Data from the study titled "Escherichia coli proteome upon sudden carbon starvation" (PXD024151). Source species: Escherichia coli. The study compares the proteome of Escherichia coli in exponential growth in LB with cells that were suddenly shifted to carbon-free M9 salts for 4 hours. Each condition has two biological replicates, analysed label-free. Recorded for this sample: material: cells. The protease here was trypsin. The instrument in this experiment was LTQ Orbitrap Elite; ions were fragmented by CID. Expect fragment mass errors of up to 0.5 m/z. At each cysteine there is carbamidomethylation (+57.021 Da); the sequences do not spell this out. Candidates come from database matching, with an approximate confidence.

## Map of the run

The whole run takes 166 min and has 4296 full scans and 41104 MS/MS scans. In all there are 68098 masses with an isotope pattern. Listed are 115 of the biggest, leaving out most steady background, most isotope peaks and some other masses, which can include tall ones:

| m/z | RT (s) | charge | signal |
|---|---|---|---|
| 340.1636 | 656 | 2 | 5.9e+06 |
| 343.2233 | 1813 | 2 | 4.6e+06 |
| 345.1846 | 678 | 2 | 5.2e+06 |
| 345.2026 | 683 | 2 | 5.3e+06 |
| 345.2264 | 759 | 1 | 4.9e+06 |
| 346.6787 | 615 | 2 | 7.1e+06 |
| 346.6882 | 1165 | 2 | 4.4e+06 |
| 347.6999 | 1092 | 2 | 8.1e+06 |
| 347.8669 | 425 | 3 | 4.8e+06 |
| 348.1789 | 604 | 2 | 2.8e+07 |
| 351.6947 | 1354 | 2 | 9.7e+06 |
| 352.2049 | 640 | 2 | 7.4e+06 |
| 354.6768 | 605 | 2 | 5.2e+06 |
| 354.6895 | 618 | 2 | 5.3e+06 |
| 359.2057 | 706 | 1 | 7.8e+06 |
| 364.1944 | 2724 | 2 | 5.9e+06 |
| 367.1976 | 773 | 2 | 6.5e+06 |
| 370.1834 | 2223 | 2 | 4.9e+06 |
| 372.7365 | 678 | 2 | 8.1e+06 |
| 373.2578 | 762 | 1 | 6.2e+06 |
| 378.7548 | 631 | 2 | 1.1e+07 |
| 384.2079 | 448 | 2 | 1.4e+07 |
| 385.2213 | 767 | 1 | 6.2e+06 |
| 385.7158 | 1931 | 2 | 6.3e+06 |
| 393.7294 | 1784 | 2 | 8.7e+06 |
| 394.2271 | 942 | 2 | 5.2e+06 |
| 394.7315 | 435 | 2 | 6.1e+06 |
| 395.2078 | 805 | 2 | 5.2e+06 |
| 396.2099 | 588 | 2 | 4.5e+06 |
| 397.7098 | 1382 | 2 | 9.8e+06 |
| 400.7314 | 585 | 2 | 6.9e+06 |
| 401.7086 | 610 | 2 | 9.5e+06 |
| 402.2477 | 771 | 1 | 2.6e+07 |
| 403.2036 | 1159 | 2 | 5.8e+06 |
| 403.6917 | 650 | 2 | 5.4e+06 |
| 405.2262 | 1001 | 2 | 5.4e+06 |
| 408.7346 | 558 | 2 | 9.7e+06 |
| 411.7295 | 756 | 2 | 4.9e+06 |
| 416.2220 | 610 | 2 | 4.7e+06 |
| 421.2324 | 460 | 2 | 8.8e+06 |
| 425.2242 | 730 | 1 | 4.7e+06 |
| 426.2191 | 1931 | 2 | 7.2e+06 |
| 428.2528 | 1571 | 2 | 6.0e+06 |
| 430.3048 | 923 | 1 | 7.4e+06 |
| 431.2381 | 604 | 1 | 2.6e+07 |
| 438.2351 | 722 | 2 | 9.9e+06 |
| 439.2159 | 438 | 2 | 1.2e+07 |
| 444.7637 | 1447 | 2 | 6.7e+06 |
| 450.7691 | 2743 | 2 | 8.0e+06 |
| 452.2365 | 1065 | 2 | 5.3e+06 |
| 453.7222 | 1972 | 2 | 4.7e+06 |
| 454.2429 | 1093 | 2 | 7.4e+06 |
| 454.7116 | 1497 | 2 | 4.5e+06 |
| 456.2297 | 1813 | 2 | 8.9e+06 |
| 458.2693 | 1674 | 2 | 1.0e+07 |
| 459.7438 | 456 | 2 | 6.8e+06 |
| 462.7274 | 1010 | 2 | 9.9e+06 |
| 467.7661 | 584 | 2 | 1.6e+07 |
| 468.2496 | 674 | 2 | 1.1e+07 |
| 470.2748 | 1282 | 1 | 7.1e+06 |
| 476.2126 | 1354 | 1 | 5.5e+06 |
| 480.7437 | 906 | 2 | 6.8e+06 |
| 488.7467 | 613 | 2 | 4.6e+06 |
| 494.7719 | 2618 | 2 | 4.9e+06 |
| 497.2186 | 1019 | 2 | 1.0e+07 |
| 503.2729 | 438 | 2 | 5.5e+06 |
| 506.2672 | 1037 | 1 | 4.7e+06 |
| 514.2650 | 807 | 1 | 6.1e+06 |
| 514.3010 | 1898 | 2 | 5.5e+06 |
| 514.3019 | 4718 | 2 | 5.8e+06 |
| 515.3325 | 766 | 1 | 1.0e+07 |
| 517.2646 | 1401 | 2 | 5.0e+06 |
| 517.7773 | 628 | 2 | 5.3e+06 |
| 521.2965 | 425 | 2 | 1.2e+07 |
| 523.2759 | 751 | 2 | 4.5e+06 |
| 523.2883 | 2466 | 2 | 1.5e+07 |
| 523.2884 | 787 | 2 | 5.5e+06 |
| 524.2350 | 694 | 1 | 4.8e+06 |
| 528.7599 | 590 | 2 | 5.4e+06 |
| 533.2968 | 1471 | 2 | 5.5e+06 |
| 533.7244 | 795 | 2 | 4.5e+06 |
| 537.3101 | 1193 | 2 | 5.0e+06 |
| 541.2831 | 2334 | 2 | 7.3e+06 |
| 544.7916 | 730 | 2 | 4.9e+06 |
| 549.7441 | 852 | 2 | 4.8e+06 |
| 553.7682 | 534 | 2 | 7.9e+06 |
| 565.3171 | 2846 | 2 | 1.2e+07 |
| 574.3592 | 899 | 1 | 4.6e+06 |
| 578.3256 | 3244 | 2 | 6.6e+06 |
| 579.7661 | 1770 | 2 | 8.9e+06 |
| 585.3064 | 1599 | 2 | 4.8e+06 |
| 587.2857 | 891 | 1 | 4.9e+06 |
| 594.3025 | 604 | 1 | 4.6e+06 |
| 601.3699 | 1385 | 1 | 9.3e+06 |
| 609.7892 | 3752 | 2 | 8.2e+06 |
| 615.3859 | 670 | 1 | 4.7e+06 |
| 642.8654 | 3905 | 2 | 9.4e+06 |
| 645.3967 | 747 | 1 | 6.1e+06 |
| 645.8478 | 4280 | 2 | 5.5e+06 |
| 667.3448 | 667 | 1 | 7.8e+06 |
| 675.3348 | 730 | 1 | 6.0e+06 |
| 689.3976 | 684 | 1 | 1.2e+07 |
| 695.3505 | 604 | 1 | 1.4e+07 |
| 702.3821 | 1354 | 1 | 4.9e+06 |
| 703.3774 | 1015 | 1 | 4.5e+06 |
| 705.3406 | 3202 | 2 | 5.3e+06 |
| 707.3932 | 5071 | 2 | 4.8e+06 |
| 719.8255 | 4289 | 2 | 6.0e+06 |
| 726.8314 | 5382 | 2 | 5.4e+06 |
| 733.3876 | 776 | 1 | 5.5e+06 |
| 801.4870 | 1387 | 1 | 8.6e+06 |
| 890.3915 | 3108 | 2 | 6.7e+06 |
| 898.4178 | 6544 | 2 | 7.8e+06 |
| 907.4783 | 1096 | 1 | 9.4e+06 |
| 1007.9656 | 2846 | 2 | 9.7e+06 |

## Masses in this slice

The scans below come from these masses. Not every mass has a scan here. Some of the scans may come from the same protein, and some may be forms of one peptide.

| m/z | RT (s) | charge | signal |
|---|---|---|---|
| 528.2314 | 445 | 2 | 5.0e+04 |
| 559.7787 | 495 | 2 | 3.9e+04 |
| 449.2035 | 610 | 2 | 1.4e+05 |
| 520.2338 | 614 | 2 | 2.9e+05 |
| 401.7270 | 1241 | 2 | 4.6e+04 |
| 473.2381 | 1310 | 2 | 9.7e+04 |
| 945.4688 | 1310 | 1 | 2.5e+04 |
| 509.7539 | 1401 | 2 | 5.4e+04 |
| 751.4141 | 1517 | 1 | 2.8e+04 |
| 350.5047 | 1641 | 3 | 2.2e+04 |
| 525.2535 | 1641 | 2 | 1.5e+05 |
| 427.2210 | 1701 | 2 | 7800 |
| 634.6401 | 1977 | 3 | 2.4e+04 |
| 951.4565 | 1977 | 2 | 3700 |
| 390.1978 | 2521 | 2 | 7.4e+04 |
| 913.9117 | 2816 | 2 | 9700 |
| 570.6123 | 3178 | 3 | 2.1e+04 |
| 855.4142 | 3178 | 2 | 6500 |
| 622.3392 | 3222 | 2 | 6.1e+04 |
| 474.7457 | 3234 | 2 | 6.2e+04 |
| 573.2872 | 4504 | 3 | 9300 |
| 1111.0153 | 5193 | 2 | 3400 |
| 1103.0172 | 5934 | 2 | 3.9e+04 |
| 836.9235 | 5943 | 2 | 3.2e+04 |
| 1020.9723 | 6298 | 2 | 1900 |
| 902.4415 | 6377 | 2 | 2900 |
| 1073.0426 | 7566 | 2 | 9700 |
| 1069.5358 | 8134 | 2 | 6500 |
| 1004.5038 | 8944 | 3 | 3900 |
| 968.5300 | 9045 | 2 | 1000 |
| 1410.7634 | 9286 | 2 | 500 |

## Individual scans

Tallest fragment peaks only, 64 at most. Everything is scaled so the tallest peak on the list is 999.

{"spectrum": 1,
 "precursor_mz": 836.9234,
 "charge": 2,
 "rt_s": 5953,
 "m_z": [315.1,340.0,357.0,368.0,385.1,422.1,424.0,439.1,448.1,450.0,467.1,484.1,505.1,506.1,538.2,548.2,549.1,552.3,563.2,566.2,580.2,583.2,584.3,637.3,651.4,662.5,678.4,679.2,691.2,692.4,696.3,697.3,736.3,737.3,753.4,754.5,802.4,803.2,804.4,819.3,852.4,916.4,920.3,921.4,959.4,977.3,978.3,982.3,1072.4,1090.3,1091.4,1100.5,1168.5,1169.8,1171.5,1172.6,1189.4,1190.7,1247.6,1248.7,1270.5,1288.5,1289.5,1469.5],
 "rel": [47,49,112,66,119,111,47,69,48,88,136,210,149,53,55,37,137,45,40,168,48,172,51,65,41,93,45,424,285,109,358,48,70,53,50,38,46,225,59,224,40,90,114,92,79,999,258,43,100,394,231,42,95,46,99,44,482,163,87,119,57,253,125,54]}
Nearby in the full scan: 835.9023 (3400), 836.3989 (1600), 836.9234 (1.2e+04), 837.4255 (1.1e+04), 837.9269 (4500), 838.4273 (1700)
Interpreted peaks: [(448.1, "y_4"), (505.1, "y_5"), (691.2, "y_6"), (819.3, "y_7"), (920.3, "y_8"), (977.3, "y_9"), (1090.3, "y_10"), (1189.4, "y_11"), (1288.5, "y_12"), (385.1, "b_4"), (484.1, "b_5"), (583.2, "b_6"), (696.3, "b_7"), (753.4, "b_8"), (982.3, "b_10"), (1168.5, "b_11"), (1469.5, "b_14"), (315.1, "y_3-H2O"), (959.4, "y_9-H2O"), (1072.4, "y_10-H2O"), (1171.5, "y_11-H2O"), (1270.5, "y_12-H2O"), (368.0, "b_4-NH3"), (467.1, "b_5-NH3"), (566.2, "b_6-NH3"), (678.4, "b_7-H2O"), (679.2, "b_7-NH3"), (736.3, "b_8-NH3"), (357.0, "a_4"), (506.1, "y_5 M+1"), (584.3, "b_6 M+1"), (697.3, "b_7 M+1"), (978.3, "y_9 M+1"), (1091.4, "y_10 M+1"), (1172.6, "y_11-H2O M+1"), (1289.5, "y_12 M+1")]
Sequence: GNNVVVLGTQWGDEGK 99%
Protein: Adenylosuccinate synthetase (purA, P0A7D6)

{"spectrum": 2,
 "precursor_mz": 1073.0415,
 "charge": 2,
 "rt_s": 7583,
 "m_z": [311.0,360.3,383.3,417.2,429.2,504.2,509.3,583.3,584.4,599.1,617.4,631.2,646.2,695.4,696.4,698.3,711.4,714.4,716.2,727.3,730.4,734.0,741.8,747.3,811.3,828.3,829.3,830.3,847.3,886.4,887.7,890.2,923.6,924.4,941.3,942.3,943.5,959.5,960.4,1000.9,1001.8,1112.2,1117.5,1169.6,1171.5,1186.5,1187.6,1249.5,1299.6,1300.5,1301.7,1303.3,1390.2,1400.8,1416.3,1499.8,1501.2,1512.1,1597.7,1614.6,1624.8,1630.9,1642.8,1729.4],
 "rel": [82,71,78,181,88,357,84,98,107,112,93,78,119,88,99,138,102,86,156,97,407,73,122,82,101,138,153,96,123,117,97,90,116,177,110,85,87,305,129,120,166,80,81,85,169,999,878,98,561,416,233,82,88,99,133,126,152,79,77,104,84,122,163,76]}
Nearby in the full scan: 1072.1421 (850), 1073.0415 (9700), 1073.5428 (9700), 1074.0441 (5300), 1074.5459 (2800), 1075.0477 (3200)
Interpreted peaks: [(360.3, "y_3"), (417.2, "y_4"), (504.2, "y_5"), (617.4, "y_6"), (730.4, "y_7"), (886.4, "y_9"), (1186.5, "y_12"), (1299.6, "y_13"), (1499.8, "y_15"), (646.2, "b_6"), (747.3, "b_7"), (959.5, "b_9"), (1169.6, "y_12-NH3"), (1597.7, "y_16-NH3"), (828.3, "b_8-H2O"), (829.3, "b_8-NH3"), (941.3, "b_9-H2O"), (1624.8, "b_16-NH3"), (1117.5, "a_11"), (830.3, "b_8-NH3 M+1"), (960.4, "b_9 M+1"), (1187.6, "y_12 M+1"), (1300.5, "y_13 M+1")]
Sequence: MDNGLDTVIGENGVLLSGGQR 99%
Protein: ATP-dependent lipid A-core flippase (msbA, P60753)

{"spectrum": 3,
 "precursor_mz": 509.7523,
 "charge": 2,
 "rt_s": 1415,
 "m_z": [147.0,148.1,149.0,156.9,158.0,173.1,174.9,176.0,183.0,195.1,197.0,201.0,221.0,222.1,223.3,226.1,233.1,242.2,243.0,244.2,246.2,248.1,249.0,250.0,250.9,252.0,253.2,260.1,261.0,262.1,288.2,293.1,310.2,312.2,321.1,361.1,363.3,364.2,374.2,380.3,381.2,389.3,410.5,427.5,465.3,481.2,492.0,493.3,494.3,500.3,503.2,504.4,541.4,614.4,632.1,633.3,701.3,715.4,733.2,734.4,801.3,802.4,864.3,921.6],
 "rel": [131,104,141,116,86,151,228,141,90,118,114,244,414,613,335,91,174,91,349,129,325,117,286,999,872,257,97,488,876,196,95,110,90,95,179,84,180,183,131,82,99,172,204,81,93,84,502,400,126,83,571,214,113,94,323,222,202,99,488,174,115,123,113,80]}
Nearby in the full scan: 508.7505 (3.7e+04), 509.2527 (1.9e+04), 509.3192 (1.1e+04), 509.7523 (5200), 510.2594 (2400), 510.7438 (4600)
Interpreted peaks: no assignments
Sequence: unassigned

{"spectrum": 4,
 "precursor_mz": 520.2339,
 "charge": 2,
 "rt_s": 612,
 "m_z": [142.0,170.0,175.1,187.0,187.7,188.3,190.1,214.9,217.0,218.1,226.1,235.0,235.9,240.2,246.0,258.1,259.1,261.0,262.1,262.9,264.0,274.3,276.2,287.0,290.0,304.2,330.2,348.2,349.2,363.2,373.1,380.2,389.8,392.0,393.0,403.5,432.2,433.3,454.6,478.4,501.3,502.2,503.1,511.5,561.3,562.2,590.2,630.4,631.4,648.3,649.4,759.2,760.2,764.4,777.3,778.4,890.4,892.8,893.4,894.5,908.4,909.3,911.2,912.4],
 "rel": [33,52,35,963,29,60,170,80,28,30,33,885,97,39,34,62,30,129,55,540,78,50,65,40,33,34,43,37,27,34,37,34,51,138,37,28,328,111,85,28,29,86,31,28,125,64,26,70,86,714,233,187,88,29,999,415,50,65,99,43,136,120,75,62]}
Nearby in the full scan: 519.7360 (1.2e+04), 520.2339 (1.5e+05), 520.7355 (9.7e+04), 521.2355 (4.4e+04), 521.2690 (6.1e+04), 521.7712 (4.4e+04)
Interpreted peaks: [(276.2, "y_2"), (432.2, "y_3"), (561.3, "y_4"), (648.3, "y_5"), (777.3, "y_6"), (908.4, "y_7"), (454.6, "y_7 2+"), (262.9, "b_2"), (392.0, "b_3"), (764.4, "b_6"), (893.4, "b_7"), (258.1, "y_2-H2O"), (630.4, "y_5-H2O"), (759.2, "y_6-H2O"), (890.4, "y_7-H2O"), (590.2, "b_5-H2O"), (235.0, "a_2"), (393.0, "b_3 M+1"), (433.3, "y_3 M+1"), (649.4, "y_5 M+1"), (760.2, "y_6-H2O M+1"), (778.4, "y_6 M+1"), (894.5, "b_7 M+1")]
Sequence: MMESEREK 99%
Protein: Chaperone protein ClpB (clpB, P63285)

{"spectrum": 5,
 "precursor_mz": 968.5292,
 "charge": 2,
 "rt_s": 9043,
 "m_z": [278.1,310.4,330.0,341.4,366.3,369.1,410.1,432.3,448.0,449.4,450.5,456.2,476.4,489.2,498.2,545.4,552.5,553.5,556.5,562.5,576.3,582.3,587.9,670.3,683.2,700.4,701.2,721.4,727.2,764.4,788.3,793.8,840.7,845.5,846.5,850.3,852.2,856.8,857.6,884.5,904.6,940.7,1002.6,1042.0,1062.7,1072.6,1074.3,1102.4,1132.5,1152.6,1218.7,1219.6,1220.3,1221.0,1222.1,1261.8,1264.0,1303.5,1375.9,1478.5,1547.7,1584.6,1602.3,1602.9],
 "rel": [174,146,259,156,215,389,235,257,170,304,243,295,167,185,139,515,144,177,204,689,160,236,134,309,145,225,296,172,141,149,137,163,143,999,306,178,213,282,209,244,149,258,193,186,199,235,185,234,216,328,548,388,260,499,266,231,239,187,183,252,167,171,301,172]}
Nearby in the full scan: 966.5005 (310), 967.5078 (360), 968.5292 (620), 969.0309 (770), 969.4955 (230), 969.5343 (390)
Interpreted peaks: [(278.1, "y_2"), (449.4, "y_4"), (562.5, "y_5"), (845.5, "y_8"), (1218.7, "y_11"), (1547.7, "y_15"), (1261.8, "b_13"), (1602.3, "b_16"), (545.4, "y_5-NH3"), (700.4, "b_8-H2O"), (576.3, "a_7"), (432.3, "y_4-NH3 or a_5"), (846.5, "y_8 M+1"), (1219.6, "y_11 M+1")]
Sequence: GLAFASGNPIYGLILNGMK 99%
Protein: Fatty acid metabolism regulator protein (fadR, P0A8V8)

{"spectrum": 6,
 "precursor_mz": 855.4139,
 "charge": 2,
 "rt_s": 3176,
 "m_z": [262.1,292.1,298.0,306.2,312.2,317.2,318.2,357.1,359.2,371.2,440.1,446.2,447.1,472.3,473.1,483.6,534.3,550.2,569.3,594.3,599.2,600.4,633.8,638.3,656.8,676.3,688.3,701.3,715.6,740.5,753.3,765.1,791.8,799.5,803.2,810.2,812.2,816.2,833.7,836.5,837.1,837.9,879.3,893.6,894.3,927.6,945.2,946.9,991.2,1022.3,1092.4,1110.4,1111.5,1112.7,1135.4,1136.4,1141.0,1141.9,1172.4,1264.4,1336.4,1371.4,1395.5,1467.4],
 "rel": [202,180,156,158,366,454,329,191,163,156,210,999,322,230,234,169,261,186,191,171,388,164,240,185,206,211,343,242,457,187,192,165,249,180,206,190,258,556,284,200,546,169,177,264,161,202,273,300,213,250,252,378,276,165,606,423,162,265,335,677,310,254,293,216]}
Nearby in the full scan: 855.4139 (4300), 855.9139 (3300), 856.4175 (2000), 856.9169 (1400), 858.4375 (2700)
Interpreted peaks: [(317.2, "y_3"), (446.2, "y_4"), (688.3, "y_6"), (816.2, "y_7"), (945.2, "y_8"), (473.1, "y_8 2+"), (676.3, "y_11 2+"), (740.5, "y_12 2+"), (359.2, "b_3"), (765.1, "b_6"), (894.3, "b_7"), (1022.3, "b_8"), (1135.4, "b_9"), (1264.4, "b_10"), (447.1, "y_4 M+1"), (1136.4, "b_9 M+1")]
Sequence: TEQYSREQIEEAAR 99%
Protein: ATP-dependent lipid A-core flippase (msbA, P60753)

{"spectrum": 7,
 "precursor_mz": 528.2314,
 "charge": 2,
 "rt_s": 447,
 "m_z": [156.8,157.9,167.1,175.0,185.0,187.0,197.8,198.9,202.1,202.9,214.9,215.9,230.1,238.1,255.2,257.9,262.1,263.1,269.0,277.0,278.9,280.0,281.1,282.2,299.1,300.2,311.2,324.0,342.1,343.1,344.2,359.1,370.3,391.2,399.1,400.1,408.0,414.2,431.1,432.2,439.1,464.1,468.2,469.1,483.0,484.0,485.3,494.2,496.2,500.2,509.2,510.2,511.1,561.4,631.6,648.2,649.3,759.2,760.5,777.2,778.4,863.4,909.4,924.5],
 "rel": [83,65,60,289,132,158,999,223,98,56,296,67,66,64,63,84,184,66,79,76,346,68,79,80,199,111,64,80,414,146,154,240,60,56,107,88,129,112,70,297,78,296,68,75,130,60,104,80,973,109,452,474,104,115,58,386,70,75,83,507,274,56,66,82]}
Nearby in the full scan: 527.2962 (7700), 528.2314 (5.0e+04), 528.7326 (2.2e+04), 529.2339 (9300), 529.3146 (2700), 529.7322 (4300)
Relative to scan 4, this peptide measures about 16.00 Da heavier. Recurring here: that scan's y_3, y_5 and y_6. Shifted by that mass: that scan's b_2 to 278.9, b_3 to 408.0, y_7 to 924.5.
Interpreted peaks: [(432.2, "y_3"), (281.1, "y_4 2+"), (648.2, "y_5"), (777.2, "y_6"), (924.5, "y_7"), (278.9, "b_2"), (408.0, "b_3"), (414.2, "y_3-H2O"), (759.2, "y_6-H2O"), (649.3, "y_5 M+1"), (778.4, "y_6 M+1")]
Sequence: MM[+15.9949]ESEREK 85%; alternatively M[+15.9949]MESEREK 10%
These differ only in where the modification sits.
Protein: Chaperone protein ClpB (clpB, P63285)

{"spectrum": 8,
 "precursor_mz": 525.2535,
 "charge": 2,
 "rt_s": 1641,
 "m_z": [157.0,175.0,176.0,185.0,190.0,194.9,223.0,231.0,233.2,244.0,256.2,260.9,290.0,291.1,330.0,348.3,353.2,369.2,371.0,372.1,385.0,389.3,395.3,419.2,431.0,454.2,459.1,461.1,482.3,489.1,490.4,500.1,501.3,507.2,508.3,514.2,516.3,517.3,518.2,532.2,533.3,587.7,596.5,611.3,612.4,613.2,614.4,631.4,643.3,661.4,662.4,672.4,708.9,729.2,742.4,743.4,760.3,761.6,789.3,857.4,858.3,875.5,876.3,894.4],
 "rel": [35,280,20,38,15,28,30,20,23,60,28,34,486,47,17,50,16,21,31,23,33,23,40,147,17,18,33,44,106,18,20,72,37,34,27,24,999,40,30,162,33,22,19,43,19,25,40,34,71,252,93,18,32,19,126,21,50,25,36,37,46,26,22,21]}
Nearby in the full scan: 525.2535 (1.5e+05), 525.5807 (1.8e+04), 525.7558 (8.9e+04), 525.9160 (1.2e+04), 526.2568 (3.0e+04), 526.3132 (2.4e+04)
Interpreted peaks: [(175.0, "y_1"), (290.0, "y_2"), (419.2, "y_3"), (532.2, "y_4"), (661.4, "y_5"), (789.3, "y_6"), (389.3, "b_3"), (760.3, "b_6"), (157.0, "y_1-H2O"), (514.2, "y_4-H2O"), (643.3, "y_5-H2O"), (500.1, "b_4-H2O"), (613.2, "b_5-H2O"), (742.4, "b_6-H2O"), (857.4, "b_7-H2O"), (858.3, "b_7-NH3"), (516.3, "precursor-H2O 2+"), (533.3, "y_4 M+1"), (662.4, "y_5 M+1")]
Sequence: EMKELEDR 99%
Protein: Adenylosuccinate synthetase (purA, P0A7D6)

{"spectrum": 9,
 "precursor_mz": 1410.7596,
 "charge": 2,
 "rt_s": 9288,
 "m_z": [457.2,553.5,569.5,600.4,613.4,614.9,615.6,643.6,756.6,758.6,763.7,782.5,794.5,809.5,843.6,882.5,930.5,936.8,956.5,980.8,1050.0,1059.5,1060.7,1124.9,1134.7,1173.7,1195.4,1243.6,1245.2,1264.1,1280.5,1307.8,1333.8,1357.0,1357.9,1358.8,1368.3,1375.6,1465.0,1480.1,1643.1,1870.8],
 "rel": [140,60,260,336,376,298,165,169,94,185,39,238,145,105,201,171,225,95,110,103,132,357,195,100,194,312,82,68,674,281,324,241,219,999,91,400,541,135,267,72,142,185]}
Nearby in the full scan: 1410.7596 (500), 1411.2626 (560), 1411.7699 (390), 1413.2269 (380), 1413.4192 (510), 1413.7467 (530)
Interpreted peaks: [(615.6, "y_6"), (843.6, "y_9"), (930.5, "y_10"), (1059.5, "y_11"), (1243.6, "y_13"), (1357.0, "y_14"), (1375.6, "y_28 2+"), (457.2, "b_5"), (613.4, "b_7"), (1280.5, "b_13"), (1465.0, "b_15"), (1173.7, "y_24-H2O 2+"), (1333.8, "b_14-H2O"), (1060.7, "y_11 M+1"), (1357.9, "y_14 M+1")]
Sequence: AGAAWGVDPQLITAIIAIESGGNPNAVSK 90%
Protein: Endo-type membrane-bound lytic murein transglycosylase A (emtA, Q8XDJ7)

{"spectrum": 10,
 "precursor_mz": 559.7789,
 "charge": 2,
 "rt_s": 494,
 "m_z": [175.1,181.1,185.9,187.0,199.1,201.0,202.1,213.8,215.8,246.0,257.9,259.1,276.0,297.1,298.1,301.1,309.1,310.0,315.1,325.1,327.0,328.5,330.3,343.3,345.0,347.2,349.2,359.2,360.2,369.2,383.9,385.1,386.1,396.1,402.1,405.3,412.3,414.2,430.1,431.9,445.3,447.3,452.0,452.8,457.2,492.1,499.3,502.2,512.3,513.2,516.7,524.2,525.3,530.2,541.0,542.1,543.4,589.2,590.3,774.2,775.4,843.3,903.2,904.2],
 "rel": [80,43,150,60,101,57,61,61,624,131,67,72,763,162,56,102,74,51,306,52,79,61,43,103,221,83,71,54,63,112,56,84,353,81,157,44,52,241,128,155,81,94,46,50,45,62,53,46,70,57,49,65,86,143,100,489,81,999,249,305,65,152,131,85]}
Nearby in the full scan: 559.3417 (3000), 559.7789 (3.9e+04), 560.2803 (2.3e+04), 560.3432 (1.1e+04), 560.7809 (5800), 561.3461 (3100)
Interpreted peaks: [(175.1, "y_1"), (276.0, "y_2"), (405.3, "y_3"), (492.1, "y_4"), (589.2, "y_5"), (359.2, "y_6 2+"), (774.2, "y_7"), (903.2, "y_8"), (215.8, "b_2"), (345.0, "b_3"), (402.1, "b_4"), (530.2, "b_5"), (843.3, "b_8"), (259.1, "y_2-NH3"), (199.1, "b_2-NH3"), (327.0, "b_3-H2O"), (385.1, "b_4-NH3"), (502.2, "a_5"), (590.3, "y_5 M+1"), (775.4, "y_7 M+1"), (904.2, "y_8 M+1")]
Sequence: SQEGKPSETR 99%
Protein: Ribosomal large subunit pseudouridine synthase C (rluC, P0AA39)

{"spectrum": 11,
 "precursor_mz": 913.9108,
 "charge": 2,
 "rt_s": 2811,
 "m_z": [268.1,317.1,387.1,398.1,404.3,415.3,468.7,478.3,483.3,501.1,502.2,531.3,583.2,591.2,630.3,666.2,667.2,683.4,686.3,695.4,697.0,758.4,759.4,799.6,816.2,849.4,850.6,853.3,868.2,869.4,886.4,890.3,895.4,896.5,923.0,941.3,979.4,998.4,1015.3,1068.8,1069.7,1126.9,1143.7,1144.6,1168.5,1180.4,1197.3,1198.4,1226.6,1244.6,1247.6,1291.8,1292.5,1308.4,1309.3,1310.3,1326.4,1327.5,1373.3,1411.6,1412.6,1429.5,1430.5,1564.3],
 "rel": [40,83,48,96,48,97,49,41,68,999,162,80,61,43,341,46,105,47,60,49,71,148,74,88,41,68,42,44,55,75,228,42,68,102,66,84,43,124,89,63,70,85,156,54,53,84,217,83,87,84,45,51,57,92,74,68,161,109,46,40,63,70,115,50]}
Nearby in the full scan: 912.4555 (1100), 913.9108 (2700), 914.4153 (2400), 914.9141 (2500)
Interpreted peaks: [(317.1, "y_3"), (404.3, "y_4"), (501.1, "y_5"), (630.3, "y_6"), (758.4, "y_7"), (886.4, "y_8"), (1143.7, "y_10"), (1244.6, "y_11"), (1412.6, "y_13"), (799.6, "y_14 2+"), (415.3, "b_3"), (583.2, "b_5"), (941.3, "b_8"), (1197.3, "b_10"), (1326.4, "b_11"), (483.3, "y_5-H2O"), (868.2, "y_8-H2O"), (869.4, "y_8-NH3"), (1226.6, "y_11-H2O"), (398.1, "b_3-NH3"), (666.2, "b_6-H2O"), (667.2, "b_6-NH3"), (1180.4, "b_10-NH3"), (1308.4, "b_11-H2O"), (502.2, "y_5 M+1"), (759.4, "y_7 M+1"), (1144.6, "y_10 M+1"), (1198.4, "b_10 M+1"), (1327.5, "b_11 M+1")]
Sequence: NNWGQ[-17.0265]TEQQQEPSAAR 25%; alternatively N[-17.0265]NWGQTEQQQEPSAAR 20%; alternatively NN[-17.0265]WGQTEQQQEPSAAR 20%
These differ only in where the modification sits.
Protein: ATP-dependent protease ATPase subunit HslU (hslU, P0A6H6), if the peptide is right

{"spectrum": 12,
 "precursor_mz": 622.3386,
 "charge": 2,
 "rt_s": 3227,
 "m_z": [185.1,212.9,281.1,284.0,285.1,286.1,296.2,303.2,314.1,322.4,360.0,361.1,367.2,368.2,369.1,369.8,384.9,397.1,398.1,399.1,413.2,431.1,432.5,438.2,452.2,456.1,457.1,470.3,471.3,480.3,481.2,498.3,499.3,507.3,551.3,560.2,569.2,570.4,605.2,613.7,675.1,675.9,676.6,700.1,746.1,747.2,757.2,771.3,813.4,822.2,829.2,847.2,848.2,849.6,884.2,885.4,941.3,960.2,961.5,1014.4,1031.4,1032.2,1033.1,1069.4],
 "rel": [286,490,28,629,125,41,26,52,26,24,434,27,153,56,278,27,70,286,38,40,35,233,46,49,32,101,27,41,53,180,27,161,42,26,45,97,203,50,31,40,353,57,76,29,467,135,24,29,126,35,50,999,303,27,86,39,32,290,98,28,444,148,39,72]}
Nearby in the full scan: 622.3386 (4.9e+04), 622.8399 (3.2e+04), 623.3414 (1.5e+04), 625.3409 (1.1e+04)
Interpreted peaks: [(303.2, "y_2"), (360.0, "y_3"), (431.1, "y_4"), (560.2, "y_5"), (675.1, "y_6"), (746.1, "y_7"), (847.2, "y_8"), (960.2, "y_9"), (1031.4, "y_10"), (212.9, "b_2"), (284.0, "b_3"), (397.1, "b_4"), (498.3, "b_5"), (569.2, "b_6"), (813.4, "b_8"), (884.2, "b_9"), (941.3, "b_10"), (1069.4, "b_11"), (829.2, "y_8-H2O"), (1014.4, "y_10-NH3"), (551.3, "b_6-H2O"), (185.1, "a_2"), (369.1, "a_4"), (361.1, "y_3 M+1"), (398.1, "b_4 M+1"), (499.3, "b_5 M+1"), (570.4, "b_6 M+1"), (675.9, "y_6 M+1"), (747.2, "y_7 M+1"), (848.2, "y_8 M+1")]
Sequence: IVAITADEAGQR 99%
Protein: Ribosomal large subunit pseudouridine synthase C (rluC, P0AA39)

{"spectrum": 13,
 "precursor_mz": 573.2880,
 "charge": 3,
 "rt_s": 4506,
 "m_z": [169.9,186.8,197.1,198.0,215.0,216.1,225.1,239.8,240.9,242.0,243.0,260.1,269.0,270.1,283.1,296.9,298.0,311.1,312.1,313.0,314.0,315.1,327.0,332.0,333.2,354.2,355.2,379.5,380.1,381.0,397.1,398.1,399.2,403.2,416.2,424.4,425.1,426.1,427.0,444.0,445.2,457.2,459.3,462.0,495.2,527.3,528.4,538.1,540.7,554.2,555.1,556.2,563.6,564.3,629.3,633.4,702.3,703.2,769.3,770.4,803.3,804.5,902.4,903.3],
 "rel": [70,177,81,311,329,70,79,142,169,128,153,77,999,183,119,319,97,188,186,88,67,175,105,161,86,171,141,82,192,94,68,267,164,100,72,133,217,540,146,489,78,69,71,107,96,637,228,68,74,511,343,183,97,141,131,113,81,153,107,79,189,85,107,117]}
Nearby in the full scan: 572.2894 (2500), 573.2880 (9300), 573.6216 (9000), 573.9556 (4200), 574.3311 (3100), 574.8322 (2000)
Interpreted peaks: no assignments
Sequence: no confident match

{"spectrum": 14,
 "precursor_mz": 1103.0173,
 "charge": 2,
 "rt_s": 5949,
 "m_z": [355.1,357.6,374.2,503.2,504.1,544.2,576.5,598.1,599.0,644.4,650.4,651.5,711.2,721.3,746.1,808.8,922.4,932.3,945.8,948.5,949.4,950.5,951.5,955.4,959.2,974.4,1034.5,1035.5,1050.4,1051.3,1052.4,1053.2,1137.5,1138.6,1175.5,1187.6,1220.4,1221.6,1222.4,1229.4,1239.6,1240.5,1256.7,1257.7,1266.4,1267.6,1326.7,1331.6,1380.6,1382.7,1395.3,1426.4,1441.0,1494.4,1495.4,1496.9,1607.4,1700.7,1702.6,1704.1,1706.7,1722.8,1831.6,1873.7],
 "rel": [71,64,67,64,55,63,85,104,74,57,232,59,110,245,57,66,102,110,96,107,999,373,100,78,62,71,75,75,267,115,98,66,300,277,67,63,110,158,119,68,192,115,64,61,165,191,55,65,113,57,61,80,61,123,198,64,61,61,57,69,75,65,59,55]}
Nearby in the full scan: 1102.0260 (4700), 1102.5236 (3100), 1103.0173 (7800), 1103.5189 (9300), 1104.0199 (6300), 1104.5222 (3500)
Interpreted peaks: [(374.2, "y_3"), (503.2, "y_4"), (650.4, "y_5"), (721.3, "y_6"), (949.4, "y_8"), (1050.4, "y_9"), (1137.5, "y_10"), (1266.4, "y_11"), (1380.6, "y_12"), (1722.8, "y_15"), (355.1, "b_4"), (598.1, "b_6"), (711.2, "b_7"), (1702.6, "b_16"), (1831.6, "b_17"), (932.3, "y_8-NH3"), (922.4, "b_9-NH3"), (651.5, "y_5 M+1"), (950.5, "y_8 M+1")]
Sequence: [-17.0265]-QGEGKDLNNESTPMAFENIK 99%
Protein: Uncharacterized lipoprotein YdcL (ydcL, P64452)

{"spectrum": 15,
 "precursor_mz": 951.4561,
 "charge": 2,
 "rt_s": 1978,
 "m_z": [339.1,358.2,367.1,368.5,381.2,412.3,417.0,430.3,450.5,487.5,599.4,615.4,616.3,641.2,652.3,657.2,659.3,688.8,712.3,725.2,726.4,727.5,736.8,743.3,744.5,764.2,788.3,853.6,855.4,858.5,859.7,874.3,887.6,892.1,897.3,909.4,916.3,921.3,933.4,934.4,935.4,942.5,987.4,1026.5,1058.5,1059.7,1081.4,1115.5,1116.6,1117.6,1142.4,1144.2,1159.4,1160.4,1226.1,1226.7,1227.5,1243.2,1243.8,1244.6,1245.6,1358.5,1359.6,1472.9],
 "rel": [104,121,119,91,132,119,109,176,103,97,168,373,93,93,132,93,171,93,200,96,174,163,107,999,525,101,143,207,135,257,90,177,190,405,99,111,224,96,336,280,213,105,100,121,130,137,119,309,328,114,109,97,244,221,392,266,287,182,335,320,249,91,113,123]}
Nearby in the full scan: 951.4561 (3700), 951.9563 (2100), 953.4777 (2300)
Interpreted peaks: [(615.4, "y_5"), (743.3, "y_6"), (858.5, "y_7"), (987.4, "y_8"), (1058.5, "y_9"), (1115.5, "y_10"), (1243.8, "y_11"), (1358.5, "y_12"), (1472.9, "y_13"), (430.3, "b_5"), (659.3, "b_7"), (1159.4, "b_12"), (726.4, "y_6-NH3"), (412.3, "b_5-H2O"), (641.2, "b_7-H2O"), (897.3, "b_10-H2O"), (1026.5, "b_11-H2O"), (1142.4, "b_12-NH3"), (942.5, "precursor-H2O 2+"), (616.3, "y_5 M+1"), (744.5, "y_6 M+1"), (1160.4, "b_12 M+1"), (1244.6, "y_11 M+1")]
Sequence: GGESVNDQGAEDQRQALK 99%
Protein: Chaperone protein ClpB (clpB, P63285)

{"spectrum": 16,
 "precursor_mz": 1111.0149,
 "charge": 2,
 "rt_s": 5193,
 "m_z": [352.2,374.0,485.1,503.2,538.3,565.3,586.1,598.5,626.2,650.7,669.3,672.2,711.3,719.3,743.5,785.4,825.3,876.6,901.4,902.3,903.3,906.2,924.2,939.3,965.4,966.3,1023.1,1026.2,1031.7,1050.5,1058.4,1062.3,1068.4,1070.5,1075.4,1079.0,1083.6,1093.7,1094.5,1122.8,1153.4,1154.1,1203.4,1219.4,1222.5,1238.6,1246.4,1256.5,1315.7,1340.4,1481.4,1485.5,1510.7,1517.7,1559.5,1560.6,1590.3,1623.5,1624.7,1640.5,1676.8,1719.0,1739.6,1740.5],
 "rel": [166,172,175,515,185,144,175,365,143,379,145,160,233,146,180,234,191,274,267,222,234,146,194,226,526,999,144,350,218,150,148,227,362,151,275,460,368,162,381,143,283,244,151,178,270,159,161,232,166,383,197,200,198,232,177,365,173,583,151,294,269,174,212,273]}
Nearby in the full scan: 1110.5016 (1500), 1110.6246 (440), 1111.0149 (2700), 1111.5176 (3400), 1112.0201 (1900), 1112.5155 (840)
Compared with scan 14, this peptide measures about 16.00 Da heavier. Recurring here: scan 14's b_7, y_3 and y_4. Shifted by that mass: scan 14's y_8 to 965.4, y_10 to 1153.4.
Interpreted peaks: [(374.0, "y_3"), (503.2, "y_4"), (965.4, "y_8"), (1153.4, "y_10"), (1510.7, "y_13"), (1623.5, "y_14"), (711.3, "b_7"), (825.3, "b_8"), (939.3, "b_9"), (1068.4, "b_10"), (1256.5, "b_12"), (485.1, "y_4-H2O"), (1624.7, "y_14 M+1")]
Sequence: [-17.0265]-QGEGKDLNNESTPM[+15.9949]AFENIK 90%
Protein: Uncharacterized lipoprotein YdcL (ydcL, P64452)

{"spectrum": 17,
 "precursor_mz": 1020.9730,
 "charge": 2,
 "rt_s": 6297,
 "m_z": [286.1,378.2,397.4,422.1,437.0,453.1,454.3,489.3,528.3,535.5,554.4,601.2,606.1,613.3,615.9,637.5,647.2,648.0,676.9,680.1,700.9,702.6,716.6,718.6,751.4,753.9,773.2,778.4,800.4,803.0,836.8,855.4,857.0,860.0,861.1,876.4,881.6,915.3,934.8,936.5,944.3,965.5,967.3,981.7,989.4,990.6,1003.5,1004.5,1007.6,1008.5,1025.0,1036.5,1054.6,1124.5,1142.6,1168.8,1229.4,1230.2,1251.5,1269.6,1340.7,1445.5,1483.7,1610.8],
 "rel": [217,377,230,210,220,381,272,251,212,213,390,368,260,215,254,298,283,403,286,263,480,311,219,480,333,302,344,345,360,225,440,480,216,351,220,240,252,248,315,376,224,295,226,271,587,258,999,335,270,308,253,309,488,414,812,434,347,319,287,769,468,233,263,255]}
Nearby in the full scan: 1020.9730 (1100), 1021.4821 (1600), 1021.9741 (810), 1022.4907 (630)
Interpreted peaks: [(881.6, "y_7"), (1168.8, "y_10"), (1269.6, "y_11"), (1340.7, "y_12"), (554.4, "b_5"), (422.1, "b_4-NH3"), (855.4, "b_8-H2O"), (1142.6, "b_11-H2O"), (965.5, "y_8-NH3 or y_17 2+")]
Sequence: [-17.0265]-QVIDDM[+15.9949]ATDATMFDVNKK 90%
Protein: Uncharacterized lipoprotein YdcL (ydcL, P64452)

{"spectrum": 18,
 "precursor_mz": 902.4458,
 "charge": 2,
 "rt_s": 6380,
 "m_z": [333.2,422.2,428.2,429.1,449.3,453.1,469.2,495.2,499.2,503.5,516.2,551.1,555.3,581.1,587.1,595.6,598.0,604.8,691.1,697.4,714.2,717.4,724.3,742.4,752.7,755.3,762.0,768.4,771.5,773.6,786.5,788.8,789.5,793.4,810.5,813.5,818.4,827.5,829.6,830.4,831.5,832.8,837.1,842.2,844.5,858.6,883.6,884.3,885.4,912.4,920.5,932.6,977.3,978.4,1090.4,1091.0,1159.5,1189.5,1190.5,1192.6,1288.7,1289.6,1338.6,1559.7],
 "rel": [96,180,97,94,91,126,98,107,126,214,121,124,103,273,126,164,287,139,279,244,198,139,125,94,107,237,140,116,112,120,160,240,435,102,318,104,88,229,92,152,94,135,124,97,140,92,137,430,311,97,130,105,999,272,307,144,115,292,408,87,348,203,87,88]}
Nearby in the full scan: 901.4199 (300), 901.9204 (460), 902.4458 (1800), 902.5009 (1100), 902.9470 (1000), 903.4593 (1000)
Against scan 1, this peptide measures about 131.04 Da heavier. Recurring here: scan 1's y_6, y_8, y_9, y_10, y_11 and y_12. Shifted by that mass: scan 1's b_4 to 516.2 (b_5 here), b_6 to 714.2 (b_7 here), b_7 to 827.5 (b_8 here), b_8 to 884.3 (b_9 here).
Interpreted peaks: [(333.2, "y_3"), (691.1, "y_6"), (920.5, "y_8"), (977.3, "y_9"), (1090.4, "y_10"), (1189.5, "y_11"), (1288.7, "y_12"), (837.1, "y_16 2+"), (516.2, "b_5"), (714.2, "b_7"), (827.5, "b_8"), (884.3, "b_9"), (499.2, "b_5-NH3"), (598.0, "b_6-NH3"), (697.4, "b_7-NH3"), (1338.6, "b_13-H2O"), (587.1, "a_6"), (885.4, "b_9 M+1"), (978.4, "y_9 M+1"), (1289.6, "y_12 M+1")]
Sequence: MGNNVVVLGTQWGDEGK 99%
Protein: Adenylosuccinate synthetase (purA, P0A7D6)

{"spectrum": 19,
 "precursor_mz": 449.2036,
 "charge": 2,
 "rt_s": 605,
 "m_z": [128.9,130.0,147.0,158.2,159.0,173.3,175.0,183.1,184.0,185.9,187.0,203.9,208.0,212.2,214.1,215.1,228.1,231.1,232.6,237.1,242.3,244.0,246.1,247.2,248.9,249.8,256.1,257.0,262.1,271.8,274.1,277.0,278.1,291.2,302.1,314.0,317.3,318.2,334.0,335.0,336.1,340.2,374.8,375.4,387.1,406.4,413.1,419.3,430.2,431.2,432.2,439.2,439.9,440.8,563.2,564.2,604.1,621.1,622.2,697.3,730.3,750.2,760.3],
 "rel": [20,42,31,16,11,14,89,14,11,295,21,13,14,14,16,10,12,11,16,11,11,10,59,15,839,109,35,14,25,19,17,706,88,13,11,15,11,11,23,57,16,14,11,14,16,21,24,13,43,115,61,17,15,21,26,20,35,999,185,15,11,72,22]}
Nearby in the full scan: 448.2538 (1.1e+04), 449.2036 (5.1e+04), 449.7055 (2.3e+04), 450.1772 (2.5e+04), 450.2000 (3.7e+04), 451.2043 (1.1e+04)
Interpreted peaks: [(147.0, "y_1"), (335.0, "y_3"), (621.1, "y_6"), (750.2, "y_7"), (277.0, "b_2"), (334.0, "b_3"), (563.2, "b_5"), (128.9, "y_1-H2O"), (130.0, "y_1-NH3"), (604.1, "y_6-NH3"), (248.9, "a_2"), (622.2, "y_6 M+1")]
Sequence: FEGNDTSK 99%
Protein: Outer membrane protein assembly factor BamA (bamA, P0A942)

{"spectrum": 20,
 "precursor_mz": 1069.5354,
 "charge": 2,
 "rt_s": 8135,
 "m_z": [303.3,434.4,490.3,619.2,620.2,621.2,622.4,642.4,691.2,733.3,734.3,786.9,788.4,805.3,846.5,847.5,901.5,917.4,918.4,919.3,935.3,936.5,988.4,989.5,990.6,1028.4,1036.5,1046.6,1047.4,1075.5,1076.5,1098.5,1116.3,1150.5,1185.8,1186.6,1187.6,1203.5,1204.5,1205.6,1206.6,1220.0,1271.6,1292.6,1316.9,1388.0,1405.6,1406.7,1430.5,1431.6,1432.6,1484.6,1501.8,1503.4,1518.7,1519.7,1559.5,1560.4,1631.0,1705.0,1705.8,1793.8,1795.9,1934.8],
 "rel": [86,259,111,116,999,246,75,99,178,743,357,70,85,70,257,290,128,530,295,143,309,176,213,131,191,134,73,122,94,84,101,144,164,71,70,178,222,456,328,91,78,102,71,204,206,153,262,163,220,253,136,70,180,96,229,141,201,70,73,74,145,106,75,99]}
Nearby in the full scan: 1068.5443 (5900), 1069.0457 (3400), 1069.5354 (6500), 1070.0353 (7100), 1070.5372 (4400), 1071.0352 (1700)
Interpreted peaks: [(303.3, "y_3"), (620.2, "y_6"), (733.3, "y_7"), (846.5, "y_8"), (917.4, "y_9"), (988.4, "y_10"), (1075.5, "y_11"), (1203.5, "y_12"), (1430.5, "y_14"), (1559.5, "y_15"), (1631.0, "y_16"), (1793.8, "y_17"), (935.3, "b_8"), (1150.5, "b_10"), (1292.6, "b_12"), (1405.6, "b_13"), (1518.7, "b_14"), (1705.0, "b_16"), (1934.8, "b_18"), (1185.8, "y_12-H2O"), (490.3, "b_4-H2O"), (691.2, "b_6-NH3"), (805.3, "b_7-NH3"), (621.2, "y_6 M+1"), (734.3, "y_7 M+1"), (936.5, "b_8 M+1"), (989.5, "y_10 M+1"), (1204.5, "y_12 M+1"), (1406.7, "b_13 M+1"), (1519.7, "b_14 M+1"), (1560.4, "y_15 M+1")]
Sequence: NETYAENLQSAAIIGEMVGK 99%
Protein: Fe(3+) dicitrate-binding periplasmic protein FecB (fecB, P15028)

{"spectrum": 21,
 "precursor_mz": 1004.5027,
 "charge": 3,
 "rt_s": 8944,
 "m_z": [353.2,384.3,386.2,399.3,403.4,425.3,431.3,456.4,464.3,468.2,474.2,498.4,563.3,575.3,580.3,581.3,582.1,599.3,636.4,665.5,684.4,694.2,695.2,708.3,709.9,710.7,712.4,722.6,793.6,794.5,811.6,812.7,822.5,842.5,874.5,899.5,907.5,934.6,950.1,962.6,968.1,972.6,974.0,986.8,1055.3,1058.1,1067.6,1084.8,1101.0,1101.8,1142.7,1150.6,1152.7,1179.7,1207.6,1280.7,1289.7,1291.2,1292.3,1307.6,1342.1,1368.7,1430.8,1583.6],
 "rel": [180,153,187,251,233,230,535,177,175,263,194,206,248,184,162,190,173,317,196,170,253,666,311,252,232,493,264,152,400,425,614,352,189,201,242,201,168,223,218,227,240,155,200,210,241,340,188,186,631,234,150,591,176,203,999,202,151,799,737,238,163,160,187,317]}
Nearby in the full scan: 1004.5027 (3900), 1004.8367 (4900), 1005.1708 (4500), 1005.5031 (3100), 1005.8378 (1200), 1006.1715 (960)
Interpreted peaks: [(403.4, "y_4"), (474.2, "y_5"), (1101.0, "y_21 2+"), (1150.6, "y_22 2+"), (1291.2, "y_25 2+"), (1342.1, "y_26 2+"), (431.3, "b_4"), (599.3, "b_6"), (712.4, "b_7"), (811.6, "b_8"), (386.2, "y_4-NH3"), (456.4, "y_5-H2O"), (581.3, "b_6-H2O"), (812.7, "b_8 M+1")]
Sequence: LTDTPAIVSTDADEMSTQMAKLFAAAGQK 90%
Protein: Chaperone protein HtpG (htpG, P0A6Z5)

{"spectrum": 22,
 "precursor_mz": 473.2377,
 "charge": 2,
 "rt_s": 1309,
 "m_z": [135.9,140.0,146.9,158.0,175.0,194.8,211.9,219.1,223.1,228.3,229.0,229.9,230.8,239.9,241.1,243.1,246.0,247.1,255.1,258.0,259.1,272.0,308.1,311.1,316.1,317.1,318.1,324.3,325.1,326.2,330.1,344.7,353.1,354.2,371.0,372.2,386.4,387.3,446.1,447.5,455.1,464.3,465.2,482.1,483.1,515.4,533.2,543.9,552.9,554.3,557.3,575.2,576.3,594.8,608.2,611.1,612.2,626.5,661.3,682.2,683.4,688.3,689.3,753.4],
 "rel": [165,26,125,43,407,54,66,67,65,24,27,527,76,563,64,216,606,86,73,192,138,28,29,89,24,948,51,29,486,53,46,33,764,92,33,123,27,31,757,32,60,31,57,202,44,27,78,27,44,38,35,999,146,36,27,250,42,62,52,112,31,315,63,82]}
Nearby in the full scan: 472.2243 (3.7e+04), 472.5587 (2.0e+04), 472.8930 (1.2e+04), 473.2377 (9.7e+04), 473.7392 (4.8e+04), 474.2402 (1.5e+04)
Against scan 6, the neutral mass is about 764.35 Da lighter. Recurring here: that scan's y_3, y_4 and y_6. Moved by the same mass: that scan's b_8 to 258.0 (b_2 here).
Interpreted peaks: [(175.0, "y_1"), (246.0, "y_2"), (317.1, "y_3"), (446.1, "y_4"), (575.2, "y_5"), (688.3, "y_6"), (258.0, "b_2"), (158.0, "y_1-NH3"), (229.0, "y_2-NH3"), (239.9, "b_2-H2O"), (353.1, "b_3-H2O"), (482.1, "b_4-H2O"), (611.1, "b_5-H2O"), (682.2, "b_6-H2O"), (753.4, "b_7-H2O"), (229.9, "a_2"), (354.2, "b_3-H2O M+1"), (576.3, "y_5 M+1"), (689.3, "y_6 M+1")]
Sequence: EQIEEAAR 99%
Protein: ATP-dependent lipid A-core flippase (msbA, P60753)

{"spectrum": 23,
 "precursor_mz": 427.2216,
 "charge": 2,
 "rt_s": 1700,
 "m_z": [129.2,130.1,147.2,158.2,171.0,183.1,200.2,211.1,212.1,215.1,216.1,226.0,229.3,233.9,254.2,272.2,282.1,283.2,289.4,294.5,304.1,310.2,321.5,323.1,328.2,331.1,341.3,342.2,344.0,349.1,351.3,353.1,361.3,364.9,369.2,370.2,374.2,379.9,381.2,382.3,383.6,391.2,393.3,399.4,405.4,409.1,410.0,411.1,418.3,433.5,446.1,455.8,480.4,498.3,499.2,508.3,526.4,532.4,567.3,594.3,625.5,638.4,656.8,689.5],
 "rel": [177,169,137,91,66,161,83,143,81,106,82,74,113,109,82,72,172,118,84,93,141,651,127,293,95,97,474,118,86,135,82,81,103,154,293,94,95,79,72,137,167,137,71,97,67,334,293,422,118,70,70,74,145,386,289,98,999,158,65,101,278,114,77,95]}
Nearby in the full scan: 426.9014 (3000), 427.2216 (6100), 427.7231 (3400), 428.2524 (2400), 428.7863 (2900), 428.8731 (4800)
Interpreted peaks: [(147.2, "y_1"), (310.2, "y_2"), (411.1, "y_3"), (526.4, "y_4"), (625.5, "y_5"), (229.3, "b_2"), (328.2, "b_3"), (129.2, "y_1-H2O"), (393.3, "y_3-H2O"), (211.1, "b_2-H2O"), (689.5, "b_6-H2O"), (418.3, "precursor-H2O 2+")]
Sequence: EVVDTYK 99%
Protein: Uncharacterized sulfatase YdeN (ydeN, P77318)

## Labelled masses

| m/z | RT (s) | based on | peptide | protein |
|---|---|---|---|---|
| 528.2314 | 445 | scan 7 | MM[+15.9949]ESEREK (site uncertain) | clpB |
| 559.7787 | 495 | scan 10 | SQEGKPSETR | rluC |
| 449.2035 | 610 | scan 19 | FEGNDTSK | bamA |
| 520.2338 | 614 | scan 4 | MMESEREK | clpB |
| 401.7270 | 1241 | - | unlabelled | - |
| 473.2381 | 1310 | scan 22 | EQIEEAAR | msbA |
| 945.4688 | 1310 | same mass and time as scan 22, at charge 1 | EQIEEAAR | msbA |
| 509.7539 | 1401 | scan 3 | unlabelled | - |
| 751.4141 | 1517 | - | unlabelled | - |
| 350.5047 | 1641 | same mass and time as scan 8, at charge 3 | EMKELEDR | purA |
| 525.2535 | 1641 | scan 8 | EMKELEDR | purA |
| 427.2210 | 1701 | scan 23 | EVVDTYK | ydeN |
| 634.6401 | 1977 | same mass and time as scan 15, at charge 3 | GGESVNDQGAEDQRQALK | clpB |
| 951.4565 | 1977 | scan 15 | GGESVNDQGAEDQRQALK | clpB |
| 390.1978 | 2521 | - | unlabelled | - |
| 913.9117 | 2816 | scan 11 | NNWGQ[-17.0265]TEQQQEPSAAR (only a guess) | hslU, if the peptide is right |
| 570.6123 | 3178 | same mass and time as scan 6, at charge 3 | TEQYSREQIEEAAR | msbA |
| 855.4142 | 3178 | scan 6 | TEQYSREQIEEAAR | msbA |
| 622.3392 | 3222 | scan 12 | IVAITADEAGQR | rluC |
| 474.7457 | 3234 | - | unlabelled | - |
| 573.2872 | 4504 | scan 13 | unlabelled | - |
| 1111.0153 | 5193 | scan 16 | [-17.0265]-QGEGKDLNNESTPM[+15.9949]AFENIK | ydcL |
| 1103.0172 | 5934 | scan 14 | [-17.0265]-QGEGKDLNNESTPMAFENIK | ydcL |
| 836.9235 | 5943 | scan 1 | GNNVVVLGTQWGDEGK | purA |
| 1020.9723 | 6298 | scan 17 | [-17.0265]-QVIDDM[+15.9949]ATDATMFDVNKK | ydcL |
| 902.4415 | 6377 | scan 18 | MGNNVVVLGTQWGDEGK | purA |
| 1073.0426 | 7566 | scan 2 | MDNGLDTVIGENGVLLSGGQR | msbA |
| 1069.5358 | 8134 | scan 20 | NETYAENLQSAAIIGEMVGK | fecB |
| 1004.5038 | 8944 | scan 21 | LTDTPAIVSTDADEMSTQMAKLFAAAGQK | htpG |
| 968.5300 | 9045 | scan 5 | GLAFASGNPIYGLILNGMK | fadR |
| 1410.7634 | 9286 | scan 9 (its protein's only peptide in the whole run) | AGAAWGVDPQLITAIIAIESGGNPNAVSK | emtA (rests on one peptide) |

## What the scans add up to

- Scans 1, 8 and 18: 3 peptides of Adenylosuccinate synthetase (purA, P0A7D6). These scans cover residues 1-17 and 83-90 of its 432 residues.
- Scans 2, 6 and 22: 3 peptides of ATP-dependent lipid A-core flippase (msbA, P60753). These scans cover residues 442-455 and 466-486 of its 582 residues.
- Scans 4, 7 and 15: 2 peptides of Chaperone protein ClpB (clpB, P63285). These scans cover residues 145-162 and 551-558 of its 857 residues.
- Scans 10 and 12: 2 peptides of Ribosomal large subunit pseudouridine synthase C (rluC, P0AA39). These scans cover residues 10-21 and 210-219 of its 319 residues.
- Scans 14, 16 and 17: 2 peptides of Uncharacterized lipoprotein YdcL (ydcL, P64452). These scans cover residues 185-222 of its 222 residues.